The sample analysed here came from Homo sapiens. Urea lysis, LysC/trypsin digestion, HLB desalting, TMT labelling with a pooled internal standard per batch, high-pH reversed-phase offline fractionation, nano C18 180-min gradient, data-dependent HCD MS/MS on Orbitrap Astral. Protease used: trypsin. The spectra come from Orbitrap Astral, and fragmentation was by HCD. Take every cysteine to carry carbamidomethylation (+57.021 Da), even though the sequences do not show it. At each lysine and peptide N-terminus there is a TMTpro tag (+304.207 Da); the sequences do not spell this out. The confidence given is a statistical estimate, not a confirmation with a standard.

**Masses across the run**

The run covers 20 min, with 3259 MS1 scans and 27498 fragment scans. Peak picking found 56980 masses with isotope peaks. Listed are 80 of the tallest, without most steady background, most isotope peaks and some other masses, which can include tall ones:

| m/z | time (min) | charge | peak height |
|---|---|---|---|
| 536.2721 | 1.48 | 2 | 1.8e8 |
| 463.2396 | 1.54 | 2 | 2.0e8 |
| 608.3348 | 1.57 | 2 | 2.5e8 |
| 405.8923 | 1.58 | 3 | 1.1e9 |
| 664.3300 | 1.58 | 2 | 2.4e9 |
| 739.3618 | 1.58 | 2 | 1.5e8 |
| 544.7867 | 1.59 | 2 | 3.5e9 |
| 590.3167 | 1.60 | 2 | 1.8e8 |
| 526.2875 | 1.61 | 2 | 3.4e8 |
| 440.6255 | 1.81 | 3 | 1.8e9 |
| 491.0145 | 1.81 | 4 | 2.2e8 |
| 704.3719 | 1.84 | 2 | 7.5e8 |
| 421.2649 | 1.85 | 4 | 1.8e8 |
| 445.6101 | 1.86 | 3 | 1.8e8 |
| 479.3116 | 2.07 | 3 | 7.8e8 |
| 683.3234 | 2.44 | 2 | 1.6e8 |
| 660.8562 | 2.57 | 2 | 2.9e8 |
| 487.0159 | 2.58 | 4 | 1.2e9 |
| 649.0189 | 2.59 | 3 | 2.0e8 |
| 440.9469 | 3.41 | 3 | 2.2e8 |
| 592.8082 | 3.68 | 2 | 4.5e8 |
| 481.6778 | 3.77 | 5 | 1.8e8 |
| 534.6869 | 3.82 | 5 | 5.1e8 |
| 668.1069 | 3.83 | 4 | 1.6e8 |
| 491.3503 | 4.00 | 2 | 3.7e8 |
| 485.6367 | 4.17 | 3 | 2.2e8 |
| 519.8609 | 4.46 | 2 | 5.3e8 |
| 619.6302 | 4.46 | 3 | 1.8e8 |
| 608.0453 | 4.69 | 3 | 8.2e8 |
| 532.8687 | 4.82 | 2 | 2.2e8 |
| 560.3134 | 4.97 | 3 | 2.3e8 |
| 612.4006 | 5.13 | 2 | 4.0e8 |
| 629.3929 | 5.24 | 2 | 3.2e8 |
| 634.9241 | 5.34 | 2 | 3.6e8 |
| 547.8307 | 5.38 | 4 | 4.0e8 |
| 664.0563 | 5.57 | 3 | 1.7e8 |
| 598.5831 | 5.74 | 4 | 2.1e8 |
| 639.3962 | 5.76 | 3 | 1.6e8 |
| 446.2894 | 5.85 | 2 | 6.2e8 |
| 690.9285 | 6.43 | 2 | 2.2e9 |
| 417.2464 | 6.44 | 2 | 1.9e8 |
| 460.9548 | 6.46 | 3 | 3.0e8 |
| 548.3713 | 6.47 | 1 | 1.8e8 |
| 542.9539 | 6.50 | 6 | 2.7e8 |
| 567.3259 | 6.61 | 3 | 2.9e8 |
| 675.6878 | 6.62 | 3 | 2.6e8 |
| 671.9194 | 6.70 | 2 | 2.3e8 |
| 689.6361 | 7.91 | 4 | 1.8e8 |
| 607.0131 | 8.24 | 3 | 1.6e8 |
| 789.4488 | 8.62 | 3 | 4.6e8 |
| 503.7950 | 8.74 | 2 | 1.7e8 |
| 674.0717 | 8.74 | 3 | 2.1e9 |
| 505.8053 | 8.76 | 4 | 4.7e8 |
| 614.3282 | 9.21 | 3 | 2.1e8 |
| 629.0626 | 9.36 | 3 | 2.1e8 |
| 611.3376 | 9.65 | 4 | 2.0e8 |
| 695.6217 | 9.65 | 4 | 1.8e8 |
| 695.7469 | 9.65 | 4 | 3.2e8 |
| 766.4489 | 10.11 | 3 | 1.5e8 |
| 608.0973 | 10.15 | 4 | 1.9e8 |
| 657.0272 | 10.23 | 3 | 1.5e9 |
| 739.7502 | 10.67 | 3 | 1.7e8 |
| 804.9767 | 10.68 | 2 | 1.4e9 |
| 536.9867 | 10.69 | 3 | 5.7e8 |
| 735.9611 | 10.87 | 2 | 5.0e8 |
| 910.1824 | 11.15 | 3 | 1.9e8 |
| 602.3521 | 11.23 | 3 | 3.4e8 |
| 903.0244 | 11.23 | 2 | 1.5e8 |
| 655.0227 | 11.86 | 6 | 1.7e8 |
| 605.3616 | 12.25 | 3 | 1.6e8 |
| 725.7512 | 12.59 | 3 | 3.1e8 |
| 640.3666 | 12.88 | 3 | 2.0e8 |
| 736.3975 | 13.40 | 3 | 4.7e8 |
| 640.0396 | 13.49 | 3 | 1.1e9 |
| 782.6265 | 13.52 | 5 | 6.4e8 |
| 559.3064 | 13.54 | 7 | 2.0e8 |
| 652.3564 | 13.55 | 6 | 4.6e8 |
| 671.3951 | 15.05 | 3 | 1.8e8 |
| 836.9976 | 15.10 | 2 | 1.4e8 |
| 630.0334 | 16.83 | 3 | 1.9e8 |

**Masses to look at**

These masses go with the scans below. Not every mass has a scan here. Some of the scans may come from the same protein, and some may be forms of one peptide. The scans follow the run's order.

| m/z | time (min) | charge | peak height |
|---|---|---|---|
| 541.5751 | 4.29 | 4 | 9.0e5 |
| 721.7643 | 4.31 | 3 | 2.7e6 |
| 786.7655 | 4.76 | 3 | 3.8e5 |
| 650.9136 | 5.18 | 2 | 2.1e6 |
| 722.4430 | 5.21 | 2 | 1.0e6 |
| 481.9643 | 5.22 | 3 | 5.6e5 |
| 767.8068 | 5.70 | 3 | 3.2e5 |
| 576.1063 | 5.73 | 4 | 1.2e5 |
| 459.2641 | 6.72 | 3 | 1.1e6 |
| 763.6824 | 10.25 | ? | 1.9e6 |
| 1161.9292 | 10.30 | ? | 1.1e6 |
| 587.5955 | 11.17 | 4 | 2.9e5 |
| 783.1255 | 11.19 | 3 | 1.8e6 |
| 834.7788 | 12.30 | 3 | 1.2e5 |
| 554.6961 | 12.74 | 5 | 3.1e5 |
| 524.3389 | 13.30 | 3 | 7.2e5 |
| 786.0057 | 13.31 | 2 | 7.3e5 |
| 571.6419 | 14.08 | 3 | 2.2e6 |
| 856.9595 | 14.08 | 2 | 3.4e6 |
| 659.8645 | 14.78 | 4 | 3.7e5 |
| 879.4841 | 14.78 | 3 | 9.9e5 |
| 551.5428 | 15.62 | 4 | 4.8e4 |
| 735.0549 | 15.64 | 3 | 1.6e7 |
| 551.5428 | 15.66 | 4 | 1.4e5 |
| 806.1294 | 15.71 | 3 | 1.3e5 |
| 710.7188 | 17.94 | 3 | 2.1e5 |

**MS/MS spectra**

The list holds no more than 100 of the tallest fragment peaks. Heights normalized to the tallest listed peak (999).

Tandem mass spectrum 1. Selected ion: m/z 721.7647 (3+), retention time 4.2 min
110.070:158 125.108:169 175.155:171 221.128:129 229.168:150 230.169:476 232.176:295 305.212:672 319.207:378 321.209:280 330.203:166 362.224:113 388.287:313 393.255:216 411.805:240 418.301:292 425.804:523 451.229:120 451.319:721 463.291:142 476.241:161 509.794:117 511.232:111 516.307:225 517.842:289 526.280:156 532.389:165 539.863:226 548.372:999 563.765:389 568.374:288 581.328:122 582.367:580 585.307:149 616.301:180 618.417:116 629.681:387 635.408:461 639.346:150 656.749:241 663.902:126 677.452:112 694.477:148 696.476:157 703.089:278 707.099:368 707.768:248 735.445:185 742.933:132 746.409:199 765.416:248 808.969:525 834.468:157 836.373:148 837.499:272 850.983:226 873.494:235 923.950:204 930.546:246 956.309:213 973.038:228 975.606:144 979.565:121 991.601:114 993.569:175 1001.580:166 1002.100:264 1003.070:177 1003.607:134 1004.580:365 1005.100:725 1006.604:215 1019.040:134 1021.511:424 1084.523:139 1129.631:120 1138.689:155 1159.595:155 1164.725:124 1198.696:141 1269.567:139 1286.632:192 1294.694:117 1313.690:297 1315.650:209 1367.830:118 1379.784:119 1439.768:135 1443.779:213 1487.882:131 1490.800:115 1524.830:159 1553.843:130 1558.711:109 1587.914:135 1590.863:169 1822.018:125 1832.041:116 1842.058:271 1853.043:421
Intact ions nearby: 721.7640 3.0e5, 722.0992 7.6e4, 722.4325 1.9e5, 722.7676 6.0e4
Annotation: y(1)+ (451.319) | y(2)+ (548.372) | y(3)+ (635.408) | y(5)+ (837.499) | y(9)+ (1313.690) | y(10)++ (873.494) | b(1)+ (418.301) | b(2)++ (425.804) | b(4)++ (517.842) | b(5)++ (582.367) | b(6)++ (663.902) | intact tag (305.212)
Match: LKPSEYTTSPK
ID confidence: 99%
From: Choline transporter-like protein 1 (SLC44A1, Q8WWI5)

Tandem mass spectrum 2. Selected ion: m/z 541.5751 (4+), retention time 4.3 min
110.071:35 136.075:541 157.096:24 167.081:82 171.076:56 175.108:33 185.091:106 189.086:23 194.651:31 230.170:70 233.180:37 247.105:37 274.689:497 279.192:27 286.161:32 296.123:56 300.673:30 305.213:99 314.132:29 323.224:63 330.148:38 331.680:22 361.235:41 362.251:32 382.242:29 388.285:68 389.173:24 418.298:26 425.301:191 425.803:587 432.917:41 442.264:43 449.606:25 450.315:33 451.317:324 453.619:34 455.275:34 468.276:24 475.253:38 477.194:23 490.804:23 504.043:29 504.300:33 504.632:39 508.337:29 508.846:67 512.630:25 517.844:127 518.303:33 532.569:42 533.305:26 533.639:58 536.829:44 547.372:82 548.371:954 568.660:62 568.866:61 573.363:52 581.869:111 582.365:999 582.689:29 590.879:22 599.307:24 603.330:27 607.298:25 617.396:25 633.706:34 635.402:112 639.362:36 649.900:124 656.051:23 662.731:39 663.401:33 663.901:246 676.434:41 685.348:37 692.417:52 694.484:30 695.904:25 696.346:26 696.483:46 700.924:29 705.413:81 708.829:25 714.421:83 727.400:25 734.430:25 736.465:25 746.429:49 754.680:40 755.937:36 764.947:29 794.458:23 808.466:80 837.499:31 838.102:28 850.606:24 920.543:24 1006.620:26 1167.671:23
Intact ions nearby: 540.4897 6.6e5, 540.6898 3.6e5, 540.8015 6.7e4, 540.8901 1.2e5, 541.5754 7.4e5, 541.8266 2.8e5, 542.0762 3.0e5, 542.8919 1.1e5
Same neutral mass as scan 1, at another charge and at about the same time. Shared peaks include scan 1's b(2)++, b(4)++, b(5)++, b(6)++, y(1)+, y(2)+, y(3)+ and y(5)+.
Annotation: y(1)+ (451.317) | y(2)+ (548.371) | y(2)++ (274.689) | y(3)+ (635.402) | y(5)+ (837.499) | b(1)+ (418.298) | b(2)+ (850.606) | b(2)++ (425.803) | b(4)++ (517.844) | b(5)++ (582.365) | b(6)++ (663.901) | b(7)++ (714.421) | b(8)++ (764.947) | b(9)++ (808.466) | y(3)-H2O+ (617.396) | b(4)-H2O++ (508.846) | b(5)-H2O++ (573.363) | b(7)-H2O++ (705.413) | b(8)-H2O++ (755.937) | int(PS-CO) (157.096) | int(PS-H2O) (167.081) | int(TS-H2O) (171.076) | int(PS) (185.091) | int(TS) (189.086) | int(PSE-H2O) (296.123) | int(PSE) (314.132) | int(PSEY) (477.194) | Y immonium (136.075) | intact tag (305.213)
Match: LKPSEYTTSPK
ID confidence: 99%
From: Choline transporter-like protein 1 (SLC44A1, Q8WWI5)

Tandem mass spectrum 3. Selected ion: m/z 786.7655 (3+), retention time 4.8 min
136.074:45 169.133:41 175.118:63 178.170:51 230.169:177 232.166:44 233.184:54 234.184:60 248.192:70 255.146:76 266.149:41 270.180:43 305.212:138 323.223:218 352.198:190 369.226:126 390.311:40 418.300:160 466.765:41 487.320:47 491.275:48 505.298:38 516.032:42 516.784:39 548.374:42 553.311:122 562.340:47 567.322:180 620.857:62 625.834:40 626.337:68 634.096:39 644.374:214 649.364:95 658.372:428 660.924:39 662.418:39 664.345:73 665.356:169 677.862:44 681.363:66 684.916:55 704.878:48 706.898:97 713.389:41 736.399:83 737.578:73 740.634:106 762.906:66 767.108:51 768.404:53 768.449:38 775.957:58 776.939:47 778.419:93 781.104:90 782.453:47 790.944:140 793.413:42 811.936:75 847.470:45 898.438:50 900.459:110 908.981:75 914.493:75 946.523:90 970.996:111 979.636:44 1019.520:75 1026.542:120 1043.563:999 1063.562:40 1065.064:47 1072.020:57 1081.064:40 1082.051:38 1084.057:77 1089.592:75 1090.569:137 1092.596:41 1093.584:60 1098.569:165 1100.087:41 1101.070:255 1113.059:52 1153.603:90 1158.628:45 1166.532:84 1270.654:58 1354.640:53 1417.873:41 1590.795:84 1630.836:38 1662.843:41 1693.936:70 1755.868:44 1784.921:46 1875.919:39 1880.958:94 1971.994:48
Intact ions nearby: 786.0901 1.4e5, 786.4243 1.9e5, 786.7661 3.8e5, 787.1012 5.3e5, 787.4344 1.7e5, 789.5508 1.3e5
Annotation: y(1)+ (175.118) | y(3)+ (369.226) | y(5)+ (567.322) | y(6)+ (681.363) | y(7)+ (778.419) | y(9)+ (946.523) | y(10)+ (1043.563) | y(13)+ (1693.936) | y(13)++ (847.470) | y(15)++ (970.996) | b(1)+ (418.300) | b(3)+ (665.356) | b(6)++ (658.372) | b(7)++ (706.898) | b(9)++ (790.944) | b(15)++ (1092.596) | y(2)-NH3+ (255.146) | y(3)-NH3+ (352.198) | y(6)-NH3+ (664.345) | y(10)-NH3+ (1026.542) | b(2)-H2O+ (487.320) | b(6)-H2O++ (649.364) | a(1)+ (390.311) | p-NH3+++ (781.104) | int(PPA) (266.149) | intact tag (305.212)
Match: ISCMSKPPAPNPTPPR
ID confidence: 99%
From: Dual specificity mitogen-activated protein kinase kinase 3 (MAP2K3, P46734)

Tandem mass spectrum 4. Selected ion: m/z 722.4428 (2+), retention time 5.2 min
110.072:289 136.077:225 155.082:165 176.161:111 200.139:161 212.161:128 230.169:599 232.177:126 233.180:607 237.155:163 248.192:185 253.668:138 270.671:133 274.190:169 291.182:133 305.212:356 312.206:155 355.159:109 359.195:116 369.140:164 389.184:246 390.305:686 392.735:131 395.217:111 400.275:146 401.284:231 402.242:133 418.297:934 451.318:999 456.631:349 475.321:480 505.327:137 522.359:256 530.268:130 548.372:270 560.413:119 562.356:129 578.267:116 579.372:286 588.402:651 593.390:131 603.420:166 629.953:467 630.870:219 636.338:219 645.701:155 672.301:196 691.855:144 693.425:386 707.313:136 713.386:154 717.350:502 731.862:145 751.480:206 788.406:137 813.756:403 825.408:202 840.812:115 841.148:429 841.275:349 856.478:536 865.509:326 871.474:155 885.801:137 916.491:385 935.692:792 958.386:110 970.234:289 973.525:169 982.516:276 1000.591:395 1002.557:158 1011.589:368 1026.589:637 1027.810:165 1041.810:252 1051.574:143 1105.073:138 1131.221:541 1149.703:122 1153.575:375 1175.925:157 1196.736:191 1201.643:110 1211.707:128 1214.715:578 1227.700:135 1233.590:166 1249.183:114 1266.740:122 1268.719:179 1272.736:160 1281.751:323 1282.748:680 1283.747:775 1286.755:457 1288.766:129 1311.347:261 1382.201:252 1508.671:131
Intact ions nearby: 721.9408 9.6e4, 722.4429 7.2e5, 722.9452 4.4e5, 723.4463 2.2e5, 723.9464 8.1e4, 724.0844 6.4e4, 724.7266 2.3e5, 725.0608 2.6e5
Annotation: y(1)+ (451.318) | y(2)+ (579.372) | y(3)+ (693.425) | y(4)+ (856.478) | y(6)+ (1026.589) | b(1)+ (418.297) | b(2)+ (475.321) | b(3)+ (588.402) | b(4)+ (751.480) | b(5)+ (865.509) | y(2)-NH3+ (562.356) | a(1)+ (390.305) | a(3)+ (560.413) | Y immonium (136.077) | intact tag (305.212)
Match: IGLYNQK
ID confidence: 98%
From: Synaptic vesicle membrane protein VAT-1 homolog-like (VAT1L, Q9HCJ6)

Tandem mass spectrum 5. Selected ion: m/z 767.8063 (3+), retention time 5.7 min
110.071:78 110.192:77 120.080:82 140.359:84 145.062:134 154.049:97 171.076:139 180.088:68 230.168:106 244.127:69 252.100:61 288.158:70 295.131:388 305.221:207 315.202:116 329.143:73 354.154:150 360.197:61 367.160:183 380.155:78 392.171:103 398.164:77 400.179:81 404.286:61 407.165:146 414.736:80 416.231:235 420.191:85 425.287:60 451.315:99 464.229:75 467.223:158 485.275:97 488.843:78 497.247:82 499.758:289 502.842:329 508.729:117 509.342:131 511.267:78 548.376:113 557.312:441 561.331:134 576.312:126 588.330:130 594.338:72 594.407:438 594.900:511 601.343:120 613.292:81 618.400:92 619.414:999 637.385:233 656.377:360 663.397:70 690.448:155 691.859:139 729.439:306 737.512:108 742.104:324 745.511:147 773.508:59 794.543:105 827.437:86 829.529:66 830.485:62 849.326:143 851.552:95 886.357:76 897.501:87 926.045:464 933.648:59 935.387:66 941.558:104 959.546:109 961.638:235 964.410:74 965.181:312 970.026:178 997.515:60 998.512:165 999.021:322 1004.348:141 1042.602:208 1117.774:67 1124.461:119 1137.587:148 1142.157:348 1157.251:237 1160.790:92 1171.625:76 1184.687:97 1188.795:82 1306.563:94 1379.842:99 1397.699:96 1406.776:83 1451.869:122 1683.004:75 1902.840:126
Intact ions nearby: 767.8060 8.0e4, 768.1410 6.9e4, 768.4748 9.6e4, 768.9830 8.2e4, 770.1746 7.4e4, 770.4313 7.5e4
Annotation: y(1)+ (451.315) | y(3)+ (619.414) | y(4)+ (690.448) | y(7)+ (959.546) | y(9)++ (557.312) | b(1)+ (737.512) | b(2)+ (794.543) | b(4)++ (502.842) | b(5)+ (1117.774) | b(6)+ (1188.795) | b(6)++ (594.900) | b(12)+ (1683.004) | b(14)++ (926.045) | int(PGPD) (367.160)
Match: KGPLIAPGPDGAPAK
ID confidence: 99%
From: Sodium- and chloride-dependent creatine transporter 1 (SLC6A8, P48029)

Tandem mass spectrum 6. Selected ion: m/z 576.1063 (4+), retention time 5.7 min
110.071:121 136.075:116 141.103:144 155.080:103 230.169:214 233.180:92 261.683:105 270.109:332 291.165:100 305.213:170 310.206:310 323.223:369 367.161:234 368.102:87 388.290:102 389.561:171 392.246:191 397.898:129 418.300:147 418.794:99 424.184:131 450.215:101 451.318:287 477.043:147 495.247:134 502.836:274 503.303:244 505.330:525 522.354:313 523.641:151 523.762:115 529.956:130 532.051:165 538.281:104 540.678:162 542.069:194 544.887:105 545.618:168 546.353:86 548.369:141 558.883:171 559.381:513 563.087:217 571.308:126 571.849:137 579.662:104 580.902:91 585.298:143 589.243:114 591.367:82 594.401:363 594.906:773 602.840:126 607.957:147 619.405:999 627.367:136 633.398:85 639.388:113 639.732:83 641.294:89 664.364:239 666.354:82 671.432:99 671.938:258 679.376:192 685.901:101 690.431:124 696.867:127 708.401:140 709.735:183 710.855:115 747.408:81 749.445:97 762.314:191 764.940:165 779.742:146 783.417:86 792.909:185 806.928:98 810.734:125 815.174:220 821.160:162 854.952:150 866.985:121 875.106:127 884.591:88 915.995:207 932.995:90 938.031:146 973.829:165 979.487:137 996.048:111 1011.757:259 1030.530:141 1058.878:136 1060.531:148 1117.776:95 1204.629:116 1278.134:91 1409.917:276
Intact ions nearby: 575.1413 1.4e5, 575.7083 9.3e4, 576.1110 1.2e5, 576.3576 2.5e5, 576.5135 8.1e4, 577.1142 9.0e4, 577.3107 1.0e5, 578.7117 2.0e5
The same neutral mass as scan 5, in a different charge state and at about the same time. Recurring here: that scan's b(4)++, b(5)+, b(6)++, y(1)+ and y(3)+.
Annotation: y(1)+ (451.318) | y(2)+ (522.354) | y(2)++ (261.683) | y(3)+ (619.405) | y(3)++ (310.206) | b(4)++ (502.836) | b(5)+ (1117.776) | b(5)++ (559.381) | b(6)++ (594.906) | b(8)++ (671.938) | y(2)-NH3+ (505.330) | p-NH3++++ (571.849) | int(GPD) (270.109) | int(PGPD) (367.161) | int(PGPDG) (424.184) | intact tag (305.213)
Match: KGPLIAPGPDGAPAK
ID confidence: 99%
From: Sodium- and chloride-dependent creatine transporter 1 (SLC6A8, P48029)

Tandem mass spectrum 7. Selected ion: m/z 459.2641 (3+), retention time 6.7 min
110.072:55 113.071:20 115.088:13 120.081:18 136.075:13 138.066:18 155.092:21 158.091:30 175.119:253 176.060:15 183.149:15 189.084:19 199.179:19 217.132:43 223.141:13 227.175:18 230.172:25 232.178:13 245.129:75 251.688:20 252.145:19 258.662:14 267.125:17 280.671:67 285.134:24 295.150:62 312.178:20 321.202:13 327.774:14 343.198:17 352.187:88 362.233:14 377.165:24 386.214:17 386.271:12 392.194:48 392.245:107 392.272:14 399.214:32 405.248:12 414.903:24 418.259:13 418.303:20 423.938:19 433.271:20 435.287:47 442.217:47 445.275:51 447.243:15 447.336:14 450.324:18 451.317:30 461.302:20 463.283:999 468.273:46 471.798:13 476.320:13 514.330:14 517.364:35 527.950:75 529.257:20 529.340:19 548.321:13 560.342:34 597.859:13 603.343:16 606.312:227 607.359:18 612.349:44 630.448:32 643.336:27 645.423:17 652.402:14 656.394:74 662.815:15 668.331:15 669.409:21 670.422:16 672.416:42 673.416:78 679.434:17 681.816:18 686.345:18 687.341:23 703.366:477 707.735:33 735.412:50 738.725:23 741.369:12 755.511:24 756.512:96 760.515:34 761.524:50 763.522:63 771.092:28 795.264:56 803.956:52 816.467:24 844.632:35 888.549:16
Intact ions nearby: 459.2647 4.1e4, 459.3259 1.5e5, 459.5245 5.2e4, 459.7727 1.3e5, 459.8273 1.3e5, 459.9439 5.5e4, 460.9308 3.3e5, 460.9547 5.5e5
Annotation: y(1)+ (175.119) | y(2)+ (312.178) | y(4)+ (606.312) | y(5)+ (703.366) | y(5)++ (352.187) | b(1)+ (392.245) | b(2)+ (463.283) | b(3)+ (560.342) | b(4)+ (673.416) | y(1)-NH3+ (158.091) | y(2)-NH3+ (295.150) | y(3)-NH3+ (442.217) | y(5)-NH3+ (686.345) | b(2)-H2O+ (445.275) | a(2)+ (435.287) | a(4)+ (645.423) | int(PF-CO) (217.132) | int(PF) (245.129) | int(FH) (285.134) | int(PFF) (392.194) | int(PFFH) (529.257) | H immonium (110.072) | F immonium (120.081)
Match: SAPIPFFHR
ID confidence: 99%
From: Choline transporter-like protein 1 (SLC44A1, Q8WWI5)

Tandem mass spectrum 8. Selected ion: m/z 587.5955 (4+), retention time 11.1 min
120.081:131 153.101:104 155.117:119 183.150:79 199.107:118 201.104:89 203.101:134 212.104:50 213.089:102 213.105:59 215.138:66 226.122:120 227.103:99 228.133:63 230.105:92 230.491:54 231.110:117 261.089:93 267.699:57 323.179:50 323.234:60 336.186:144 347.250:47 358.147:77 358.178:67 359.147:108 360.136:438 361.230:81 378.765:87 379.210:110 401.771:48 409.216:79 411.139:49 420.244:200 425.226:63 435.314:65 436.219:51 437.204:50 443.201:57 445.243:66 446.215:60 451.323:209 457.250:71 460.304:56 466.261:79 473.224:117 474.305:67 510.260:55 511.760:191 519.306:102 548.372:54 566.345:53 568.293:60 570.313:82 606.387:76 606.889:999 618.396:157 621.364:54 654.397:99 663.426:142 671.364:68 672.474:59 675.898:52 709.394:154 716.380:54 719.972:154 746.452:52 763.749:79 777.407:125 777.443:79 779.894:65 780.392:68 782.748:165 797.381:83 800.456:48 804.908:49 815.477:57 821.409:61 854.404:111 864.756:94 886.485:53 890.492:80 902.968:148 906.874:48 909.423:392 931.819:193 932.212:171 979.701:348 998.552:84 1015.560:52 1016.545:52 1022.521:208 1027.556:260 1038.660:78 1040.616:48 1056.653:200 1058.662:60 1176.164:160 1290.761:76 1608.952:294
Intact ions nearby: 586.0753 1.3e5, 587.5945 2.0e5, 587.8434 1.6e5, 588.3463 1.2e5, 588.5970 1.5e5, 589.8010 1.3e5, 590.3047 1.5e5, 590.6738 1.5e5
Annotation: y(4)+ (457.250) | y(8)++ (606.889) | y(9)++ (663.426) | y(10)++ (719.972) | b(1)+ (420.244) | b(2)+ (519.306) | b(4)+ (780.392) | b(5)+ (909.423) | b(6)+ (1022.521)
Match: DVCTELLPLIKPQGR
ID confidence: 99%
From: Carbonyl reductase [NADPH] 1 (CBR1, P16152)

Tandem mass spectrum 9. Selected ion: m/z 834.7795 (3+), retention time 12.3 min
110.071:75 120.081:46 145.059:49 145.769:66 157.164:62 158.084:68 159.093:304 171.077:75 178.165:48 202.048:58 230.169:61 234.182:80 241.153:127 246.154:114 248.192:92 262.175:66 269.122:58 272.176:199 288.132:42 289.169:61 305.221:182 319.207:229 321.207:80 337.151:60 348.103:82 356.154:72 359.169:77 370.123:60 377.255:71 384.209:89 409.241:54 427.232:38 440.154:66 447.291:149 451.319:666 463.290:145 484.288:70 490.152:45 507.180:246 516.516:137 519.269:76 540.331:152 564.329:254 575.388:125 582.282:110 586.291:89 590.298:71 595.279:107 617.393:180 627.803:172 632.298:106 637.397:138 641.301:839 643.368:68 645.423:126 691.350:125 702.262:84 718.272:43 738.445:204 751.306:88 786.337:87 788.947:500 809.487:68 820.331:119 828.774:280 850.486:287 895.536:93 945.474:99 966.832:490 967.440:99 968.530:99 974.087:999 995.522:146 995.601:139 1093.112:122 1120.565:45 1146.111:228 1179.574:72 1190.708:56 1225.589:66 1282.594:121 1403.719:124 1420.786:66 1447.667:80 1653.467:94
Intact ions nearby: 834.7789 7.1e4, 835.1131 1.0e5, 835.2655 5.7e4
Annotation: y(1)+ (451.319) | y(2)+ (637.397) | y(2)++ (319.207) | y(3)+ (738.445) | y(4)+ (809.487) | b(2)+ (463.290) | b(3)+ (564.329) | b(7)+ (995.522) | b(4)-H2O+ (643.368) | p-H2O+++ (828.774) | int(PNG) (269.122) | int(WAT) (359.169) | W immonium (159.093)
Match: ASTPNGYDNGIIWATWK
ID confidence: 90%
From: Fibrinogen gamma chain (FGG, P02679)

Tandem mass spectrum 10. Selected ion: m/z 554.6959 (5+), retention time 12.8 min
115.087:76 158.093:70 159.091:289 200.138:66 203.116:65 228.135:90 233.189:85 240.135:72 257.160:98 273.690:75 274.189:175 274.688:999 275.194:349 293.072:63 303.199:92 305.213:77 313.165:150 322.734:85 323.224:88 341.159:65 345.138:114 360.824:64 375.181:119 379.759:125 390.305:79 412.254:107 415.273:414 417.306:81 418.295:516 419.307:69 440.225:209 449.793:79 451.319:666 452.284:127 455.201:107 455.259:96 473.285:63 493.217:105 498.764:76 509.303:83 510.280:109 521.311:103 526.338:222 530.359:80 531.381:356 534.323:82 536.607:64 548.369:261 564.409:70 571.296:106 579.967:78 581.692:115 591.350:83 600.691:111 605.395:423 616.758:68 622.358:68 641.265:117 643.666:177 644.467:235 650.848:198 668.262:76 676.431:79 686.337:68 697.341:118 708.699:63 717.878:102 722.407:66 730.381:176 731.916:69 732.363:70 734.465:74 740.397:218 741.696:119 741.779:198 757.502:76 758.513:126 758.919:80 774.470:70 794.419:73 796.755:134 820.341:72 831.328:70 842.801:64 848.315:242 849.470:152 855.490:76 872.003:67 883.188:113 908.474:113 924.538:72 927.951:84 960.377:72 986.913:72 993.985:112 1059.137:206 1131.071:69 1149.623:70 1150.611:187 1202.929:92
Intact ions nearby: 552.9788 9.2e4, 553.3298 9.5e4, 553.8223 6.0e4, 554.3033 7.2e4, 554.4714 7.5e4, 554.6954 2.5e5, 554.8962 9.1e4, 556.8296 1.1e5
Annotation: y(1)+ (451.319) | y(2)+ (548.369) | y(2)++ (274.688) | y(3)+ (605.395) | y(3)++ (303.199) | y(4)+ (676.431) | b(1)+ (418.295) | b(2)+ (531.381) | b(3)+ (644.467) | b(4)+ (758.513) | b(7)+ (1149.623) | y(2)-H2O+ (530.359) | a(1)+ (390.305) | int(PGW) (341.159) | int(LLNA) (412.254) | int(PGWV) (440.225) | W immonium (159.091) | intact tag (305.213)
Match: ILLNACCPGWVRTDMAGPK at M+2
ID confidence: 85%
Other contenders: ILLN(deam)ACCPGWVRTDMAGPK at M+1 (5%)
Either deamidation, or the instrument picked a heavier isotope.
From: Carbonyl reductase [NADPH] 1 (CBR1, P16152)

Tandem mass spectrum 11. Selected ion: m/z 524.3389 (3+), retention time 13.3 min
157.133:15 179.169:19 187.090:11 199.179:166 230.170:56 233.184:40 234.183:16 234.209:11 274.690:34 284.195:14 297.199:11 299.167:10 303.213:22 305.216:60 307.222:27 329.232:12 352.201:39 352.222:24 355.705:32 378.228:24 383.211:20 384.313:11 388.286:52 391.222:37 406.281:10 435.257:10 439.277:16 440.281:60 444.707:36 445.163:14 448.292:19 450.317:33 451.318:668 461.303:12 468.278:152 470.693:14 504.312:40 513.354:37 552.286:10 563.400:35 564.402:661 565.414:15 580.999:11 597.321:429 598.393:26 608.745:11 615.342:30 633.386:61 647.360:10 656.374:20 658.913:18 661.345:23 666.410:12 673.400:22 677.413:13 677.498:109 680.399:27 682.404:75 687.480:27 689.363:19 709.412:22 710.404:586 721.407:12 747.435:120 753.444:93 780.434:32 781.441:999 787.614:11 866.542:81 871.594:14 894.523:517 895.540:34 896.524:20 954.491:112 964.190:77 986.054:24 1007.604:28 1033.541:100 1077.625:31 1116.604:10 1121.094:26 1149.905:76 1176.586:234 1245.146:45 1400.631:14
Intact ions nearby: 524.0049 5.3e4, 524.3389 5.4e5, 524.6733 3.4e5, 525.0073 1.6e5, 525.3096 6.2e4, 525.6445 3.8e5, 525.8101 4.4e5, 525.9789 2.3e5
Annotation: y(1)+ (451.318) | y(2)+ (564.402) | b(1)+ (468.278) | b(2)+ (597.321) | b(3)+ (710.404) | b(4)+ (781.441) | b(5)+ (894.523) | b(6)+ (1007.604) | a(1)+ (440.281) | a(3)+ (682.404) | a(4)+ (753.444) | intact tag (305.216)
Match: YELALILK
ID confidence: 99%
From: Small ribosomal subunit protein bS6m (MRPS6, P82932)

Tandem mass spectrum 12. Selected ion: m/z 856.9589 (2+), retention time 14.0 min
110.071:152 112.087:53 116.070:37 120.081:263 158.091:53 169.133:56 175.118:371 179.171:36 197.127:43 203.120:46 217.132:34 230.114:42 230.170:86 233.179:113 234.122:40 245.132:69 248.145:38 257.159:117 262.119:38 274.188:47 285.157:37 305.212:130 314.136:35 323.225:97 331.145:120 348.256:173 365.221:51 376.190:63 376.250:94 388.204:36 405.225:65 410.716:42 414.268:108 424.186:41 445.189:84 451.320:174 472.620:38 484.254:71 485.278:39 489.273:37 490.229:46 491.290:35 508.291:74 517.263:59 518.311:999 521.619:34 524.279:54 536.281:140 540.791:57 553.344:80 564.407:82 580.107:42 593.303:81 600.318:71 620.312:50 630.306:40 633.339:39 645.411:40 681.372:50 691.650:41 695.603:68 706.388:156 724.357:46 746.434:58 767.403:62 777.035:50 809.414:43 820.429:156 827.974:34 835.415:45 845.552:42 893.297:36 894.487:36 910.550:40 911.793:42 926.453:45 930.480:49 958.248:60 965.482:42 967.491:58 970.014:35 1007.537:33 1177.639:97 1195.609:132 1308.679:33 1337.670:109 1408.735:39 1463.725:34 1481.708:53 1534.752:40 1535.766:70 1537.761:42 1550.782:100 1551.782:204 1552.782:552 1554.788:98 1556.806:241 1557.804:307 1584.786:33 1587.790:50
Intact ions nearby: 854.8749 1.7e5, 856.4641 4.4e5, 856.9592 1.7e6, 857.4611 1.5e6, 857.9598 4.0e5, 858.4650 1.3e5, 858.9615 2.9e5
Annotation: y(1)+ (175.118) | y(2)+ (274.188) | y(3)+ (405.225) | y(4)+ (518.311) | y(5)+ (633.339) | y(8)+ (1007.537) | y(10)+ (1177.639) | y(11)+ (1337.670) | b(1)+ (376.250) | b(2)+ (536.281) | b(3)+ (593.303) | b(4)+ (706.388) | b(5)+ (820.429) | b(6)+ (967.491) | b(8)+ (1195.609) | y(1)-NH3+ (158.091) | y(2)-NH3+ (257.159) | y(3)-NH3+ (388.204) | a(1)+ (348.256) | a(2)+ (508.291) | int(GLN) (285.157) | int(CGL) (331.145) | int(CGLN) (445.189) | int(FIDL) (489.273) | int(NFID) (490.229) | R-NH3 immonium (112.087) | F immonium (120.081) | intact tag (305.212)
Match: ACGLNFIDLMVR
ID confidence: 99%
From: Synaptic vesicle membrane protein VAT-1 homolog-like (VAT1L, Q9HCJ6)

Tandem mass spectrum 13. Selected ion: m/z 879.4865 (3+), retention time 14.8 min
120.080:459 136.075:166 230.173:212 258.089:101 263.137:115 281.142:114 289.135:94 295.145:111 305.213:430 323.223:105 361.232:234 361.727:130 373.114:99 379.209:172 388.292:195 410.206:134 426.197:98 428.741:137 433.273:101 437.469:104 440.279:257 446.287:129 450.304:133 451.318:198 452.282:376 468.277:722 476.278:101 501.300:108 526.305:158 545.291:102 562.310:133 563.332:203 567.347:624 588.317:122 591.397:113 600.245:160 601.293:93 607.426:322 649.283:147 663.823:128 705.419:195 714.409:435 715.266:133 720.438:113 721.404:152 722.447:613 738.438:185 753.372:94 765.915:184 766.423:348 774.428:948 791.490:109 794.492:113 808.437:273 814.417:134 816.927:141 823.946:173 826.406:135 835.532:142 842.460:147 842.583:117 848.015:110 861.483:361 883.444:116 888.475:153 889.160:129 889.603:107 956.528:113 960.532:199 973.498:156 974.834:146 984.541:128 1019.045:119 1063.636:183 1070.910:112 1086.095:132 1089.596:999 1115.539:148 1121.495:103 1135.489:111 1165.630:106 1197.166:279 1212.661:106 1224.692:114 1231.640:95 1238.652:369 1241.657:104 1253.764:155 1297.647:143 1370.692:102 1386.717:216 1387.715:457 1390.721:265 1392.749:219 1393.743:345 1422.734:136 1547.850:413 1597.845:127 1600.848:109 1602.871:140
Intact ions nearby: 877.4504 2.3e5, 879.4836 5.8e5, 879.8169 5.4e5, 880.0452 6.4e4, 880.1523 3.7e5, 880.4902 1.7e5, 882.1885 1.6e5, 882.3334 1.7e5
Annotation: y(1)+ (451.318) | y(2)+ (607.426) | y(3)+ (722.447) | y(3)++ (361.727) | y(4)+ (835.532) | y(6)+ (1063.636) | y(10)+ (1547.850) | y(10)++ (774.428) | y(12)++ (888.475) | b(1)+ (468.277) | b(2)+ (567.347) | b(3)+ (714.409) | b(4)+ (861.483) | b(6)+ (1089.596) | y(3)-NH3+ (705.419) | y(10)-NH3++ (765.915) | a(1)+ (440.279) | int(DPC) (373.114) | int(PCNLD) (600.245) | F immonium (120.080) | Y immonium (136.075) | intact tag (305.213)
Match: YVFFLDPCNLDLIN(deam)RK
ID confidence: 95%
From: Choline transporter-like protein 1 (SLC44A1, Q8WWI5)

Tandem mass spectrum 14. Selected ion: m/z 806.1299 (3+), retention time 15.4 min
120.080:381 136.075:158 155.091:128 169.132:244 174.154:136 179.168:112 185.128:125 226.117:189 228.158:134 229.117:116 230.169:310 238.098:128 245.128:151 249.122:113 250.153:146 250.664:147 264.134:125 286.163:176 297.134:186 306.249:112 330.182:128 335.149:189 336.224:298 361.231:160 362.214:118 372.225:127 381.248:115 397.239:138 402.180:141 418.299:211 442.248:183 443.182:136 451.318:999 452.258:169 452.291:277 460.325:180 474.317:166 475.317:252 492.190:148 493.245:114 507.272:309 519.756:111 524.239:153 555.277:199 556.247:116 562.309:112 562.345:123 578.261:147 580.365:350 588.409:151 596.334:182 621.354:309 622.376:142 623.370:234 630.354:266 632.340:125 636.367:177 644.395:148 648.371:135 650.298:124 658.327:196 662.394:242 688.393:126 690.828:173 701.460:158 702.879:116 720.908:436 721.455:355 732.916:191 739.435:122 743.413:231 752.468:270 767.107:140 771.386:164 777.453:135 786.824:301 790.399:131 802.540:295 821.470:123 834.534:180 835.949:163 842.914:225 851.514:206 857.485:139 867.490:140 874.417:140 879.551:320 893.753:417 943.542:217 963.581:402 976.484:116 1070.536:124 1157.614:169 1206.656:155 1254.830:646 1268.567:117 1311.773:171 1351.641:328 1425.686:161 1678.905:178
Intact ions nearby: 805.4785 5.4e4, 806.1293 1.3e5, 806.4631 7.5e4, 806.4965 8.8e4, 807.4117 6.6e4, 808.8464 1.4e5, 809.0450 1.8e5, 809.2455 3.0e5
Annotation: y(1)+ (451.318) | y(2)+ (580.365) | y(5)+ (879.551) | b(2)+ (475.317) | b(4)+ (721.455) | b(5)+ (834.534) | b(6)+ (963.581) | y(2)-H2O+ (562.345) | y(11)-NH3+ (1678.905) | F immonium (120.080) | Y immonium (136.075)
Match: AVVFLEPQWYSVLEK
ID confidence: 99%
From: Low affinity immunoglobulin gamma Fc region receptor III-B (FCGR3B, O75015)

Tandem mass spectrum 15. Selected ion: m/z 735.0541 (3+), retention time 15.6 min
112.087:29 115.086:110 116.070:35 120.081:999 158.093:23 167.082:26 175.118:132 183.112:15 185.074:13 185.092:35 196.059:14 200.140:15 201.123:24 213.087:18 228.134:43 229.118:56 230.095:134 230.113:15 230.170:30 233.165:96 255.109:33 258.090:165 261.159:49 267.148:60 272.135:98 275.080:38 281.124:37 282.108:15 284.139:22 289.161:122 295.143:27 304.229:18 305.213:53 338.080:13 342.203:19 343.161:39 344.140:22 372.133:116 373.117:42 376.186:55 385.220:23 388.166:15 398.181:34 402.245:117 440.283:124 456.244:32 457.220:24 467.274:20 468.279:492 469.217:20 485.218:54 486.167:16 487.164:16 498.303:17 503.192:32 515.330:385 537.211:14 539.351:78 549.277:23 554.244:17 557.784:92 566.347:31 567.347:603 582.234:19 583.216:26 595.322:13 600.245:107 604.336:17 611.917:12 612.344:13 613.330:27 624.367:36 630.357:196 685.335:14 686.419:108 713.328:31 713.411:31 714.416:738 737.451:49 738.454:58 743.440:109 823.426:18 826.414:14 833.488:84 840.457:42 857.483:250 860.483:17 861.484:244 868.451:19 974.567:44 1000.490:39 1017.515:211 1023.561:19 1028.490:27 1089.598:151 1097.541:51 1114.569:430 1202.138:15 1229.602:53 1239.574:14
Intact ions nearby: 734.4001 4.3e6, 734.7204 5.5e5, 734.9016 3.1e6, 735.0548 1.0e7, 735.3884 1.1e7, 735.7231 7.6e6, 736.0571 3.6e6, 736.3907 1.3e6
Against scan 13, the neutral mass is about 433.30 Da lighter. Recurring here: scan 13's b(1)+, b(2)+, b(3)+, b(4)+ and b(6)+. Moved by the same mass, divided by the ion's charge: that scan's y(4)+ to 402.245 (y(3)+ here), y(10)+ to 1114.569 (y(9)+ here), y(10)++ to 557.784 (y(9)++ here).
Annotation: y(1)+ (175.118) | y(2)+ (289.161) | y(3)+ (402.245) | y(4)+ (515.330) | y(5)+ (630.357) | y(6)+ (743.440) | y(7)+ (857.483) | y(8)+ (1017.515) | y(9)+ (1114.569) | y(9)++ (557.784) | y(10)+ (1229.602) | y(14)++ (868.451) | b(1)+ (468.279) | b(2)+ (567.347) | b(3)+ (714.416) | b(4)+ (861.484) | b(5)+ (974.567) | b(6)+ (1089.598) | y(1)-NH3+ (158.093) | y(2)-NH3+ (272.135) | y(3)-NH3+ (385.220) | y(4)-NH3+ (498.303) | y(5)-H2O+ (612.344) | y(5)-NH3+ (613.330) | y(7)-NH3+ (840.457) | y(8)-NH3+ (1000.490) | y(9)-NH3+ (1097.541) | y(9)-NH3++ (549.277) | a(1)+ (440.283) | a(2)+ (539.351) | a(3)+ (686.419) | a(4)+ (833.488) | int(DP-CO) (185.092) | int(NL-CO) (200.140) | int(LD-CO) (201.123) | int(DP) (213.087) | int(NL) (228.134) | int(LD) (229.118) | int(PC-CO) (230.095) | int(FL-CO) (233.165) | int(PC) (258.090) | int(FL) (261.159) | int(FF-CO) (267.148) | int(CN) (275.080) | int(FF) (295.143) | int(LDL) (342.203) | int(NLD) (343.161) | int(PCN) (372.133) | int(DPC) (373.117) | int(FLD) (376.186) | int(CNL) (388.166) | int(NLDL) (456.244) | int(PCNL) (485.218) | int(DPCN) (487.164) | int(CNLD) (503.192) | int(PCNLD) (600.245) | int(PCNLDL) (713.328) | R-NH3 immonium (112.087) | F immonium (120.081) | intact tag (305.213)
Match: YVFFLDPCNLDLINR
ID confidence: 99%
From: Choline transporter-like protein 1 (SLC44A1, Q8WWI5)

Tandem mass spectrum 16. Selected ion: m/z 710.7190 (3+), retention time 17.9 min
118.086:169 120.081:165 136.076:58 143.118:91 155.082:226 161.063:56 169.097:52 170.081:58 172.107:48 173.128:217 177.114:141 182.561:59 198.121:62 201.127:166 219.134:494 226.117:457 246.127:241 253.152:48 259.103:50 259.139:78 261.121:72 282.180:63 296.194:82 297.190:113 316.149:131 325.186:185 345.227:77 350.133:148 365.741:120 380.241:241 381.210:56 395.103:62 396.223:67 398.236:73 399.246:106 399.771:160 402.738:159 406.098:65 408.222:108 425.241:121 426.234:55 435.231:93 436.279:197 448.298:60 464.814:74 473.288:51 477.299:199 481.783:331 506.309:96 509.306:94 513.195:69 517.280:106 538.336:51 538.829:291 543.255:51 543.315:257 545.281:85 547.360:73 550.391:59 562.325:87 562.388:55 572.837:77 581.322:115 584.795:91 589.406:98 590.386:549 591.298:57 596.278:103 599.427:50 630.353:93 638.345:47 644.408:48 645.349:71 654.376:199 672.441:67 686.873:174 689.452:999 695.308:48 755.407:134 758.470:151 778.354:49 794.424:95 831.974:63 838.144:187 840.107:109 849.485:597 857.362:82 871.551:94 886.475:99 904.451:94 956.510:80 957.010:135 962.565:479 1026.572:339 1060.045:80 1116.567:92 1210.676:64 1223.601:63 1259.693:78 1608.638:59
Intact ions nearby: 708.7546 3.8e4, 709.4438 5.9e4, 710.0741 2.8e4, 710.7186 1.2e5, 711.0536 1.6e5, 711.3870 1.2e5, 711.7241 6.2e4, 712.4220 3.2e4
Annotation: y(1)+ (118.086) | y(2)+ (219.134) | y(6)+ (543.315) | b(2)+ (477.299) | b(3)+ (590.386) | b(4)+ (689.452) | b(5)+ (849.485) | b(6)+ (962.565) | y(2)-H2O+ (201.127) | b(9)-H2O+ (1259.693) | a(3)+ (562.388) | int(PGA) (226.117) | int(ISD) (316.149) | int(PGAV) (325.186) | int(SDF) (350.133) | int(PGAVT) (426.234) | int(SDFY) (513.195) | F immonium (120.081) | Y immonium (136.076)
Match: ATLVCLISDFYPGAVTV
ID confidence: 99%
From: Immunoglobulin lambda-1 light chain (P0DOX8) (or a close relative)

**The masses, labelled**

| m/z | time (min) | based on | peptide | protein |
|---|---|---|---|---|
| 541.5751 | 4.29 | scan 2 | LKPSEYTTSPK | SLC44A1 |
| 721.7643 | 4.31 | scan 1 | LKPSEYTTSPK | SLC44A1 |
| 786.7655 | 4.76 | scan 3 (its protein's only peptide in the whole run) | ISCMSKPPAPNPTPPR | MAP2K3 (rests on one peptide) |
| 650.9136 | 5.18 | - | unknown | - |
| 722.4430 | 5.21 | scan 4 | IGLYNQK | VAT1L |
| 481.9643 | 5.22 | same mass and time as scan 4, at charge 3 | IGLYNQK | VAT1L |
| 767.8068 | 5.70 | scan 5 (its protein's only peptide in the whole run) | KGPLIAPGPDGAPAK | SLC6A8 (rests on one peptide) |
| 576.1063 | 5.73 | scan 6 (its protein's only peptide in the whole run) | KGPLIAPGPDGAPAK | SLC6A8 (rests on one peptide) |
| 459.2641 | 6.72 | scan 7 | SAPIPFFHR | SLC44A1 |
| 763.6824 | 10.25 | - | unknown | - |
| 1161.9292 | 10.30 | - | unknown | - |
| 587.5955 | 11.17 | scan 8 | DVCTELLPLIKPQGR | CBR1 |
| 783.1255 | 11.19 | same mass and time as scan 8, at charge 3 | DVCTELLPLIKPQGR | CBR1 |
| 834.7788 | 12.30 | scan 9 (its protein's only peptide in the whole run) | ASTPNGYDNGIIWATWK | FGG (rests on one peptide) |
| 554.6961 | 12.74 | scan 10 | ILLNACCPGWVRTDMAGPK at M+2 | CBR1 |
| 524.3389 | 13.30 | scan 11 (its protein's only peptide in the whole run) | YELALILK | MRPS6 (rests on one peptide) |
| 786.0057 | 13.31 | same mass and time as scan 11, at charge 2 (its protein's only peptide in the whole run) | YELALILK | MRPS6 (rests on one peptide) |
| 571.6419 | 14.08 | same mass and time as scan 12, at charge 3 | ACGLNFIDLMVR | VAT1L |
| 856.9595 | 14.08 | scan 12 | ACGLNFIDLMVR | VAT1L |
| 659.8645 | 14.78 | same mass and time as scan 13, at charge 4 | YVFFLDPCNLDLIN(deam)RK | SLC44A1 |
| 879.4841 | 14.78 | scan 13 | YVFFLDPCNLDLIN(deam)RK | SLC44A1 |
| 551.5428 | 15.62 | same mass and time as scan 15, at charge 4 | YVFFLDPCNLDLINR | SLC44A1 |
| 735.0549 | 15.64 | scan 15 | YVFFLDPCNLDLINR | SLC44A1 |
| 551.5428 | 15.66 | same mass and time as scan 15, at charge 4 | YVFFLDPCNLDLINR | SLC44A1 |
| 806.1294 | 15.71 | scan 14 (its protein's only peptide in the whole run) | AVVFLEPQWYSVLEK | FCGR3B (rests on one peptide) |
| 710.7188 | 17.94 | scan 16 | ATLVCLISDFYPGAVTV | Immunoglobulin lambda-1 light chain (P0DOX8) (or a close relative) |

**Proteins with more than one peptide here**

- Scans 1, 2, 7, 13 and 15: 4 peptides of Choline transporter-like protein 1 (SLC44A1, Q8WWI5). These scans cover residues 91-106, 144-154 and 167-175 of its 657 residues.
- Scans 4 and 12: 2 peptides of Synaptic vesicle membrane protein VAT-1 homolog-like (VAT1L, Q9HCJ6). These scans cover residues 77-88 and 339-345 of its 419 residues.
- Scans 8 and 10: 2 peptides of Carbonyl reductase [NADPH] 1 (CBR1, P16152). These scans cover residues 120-134 and 221-239 of its 277 residues.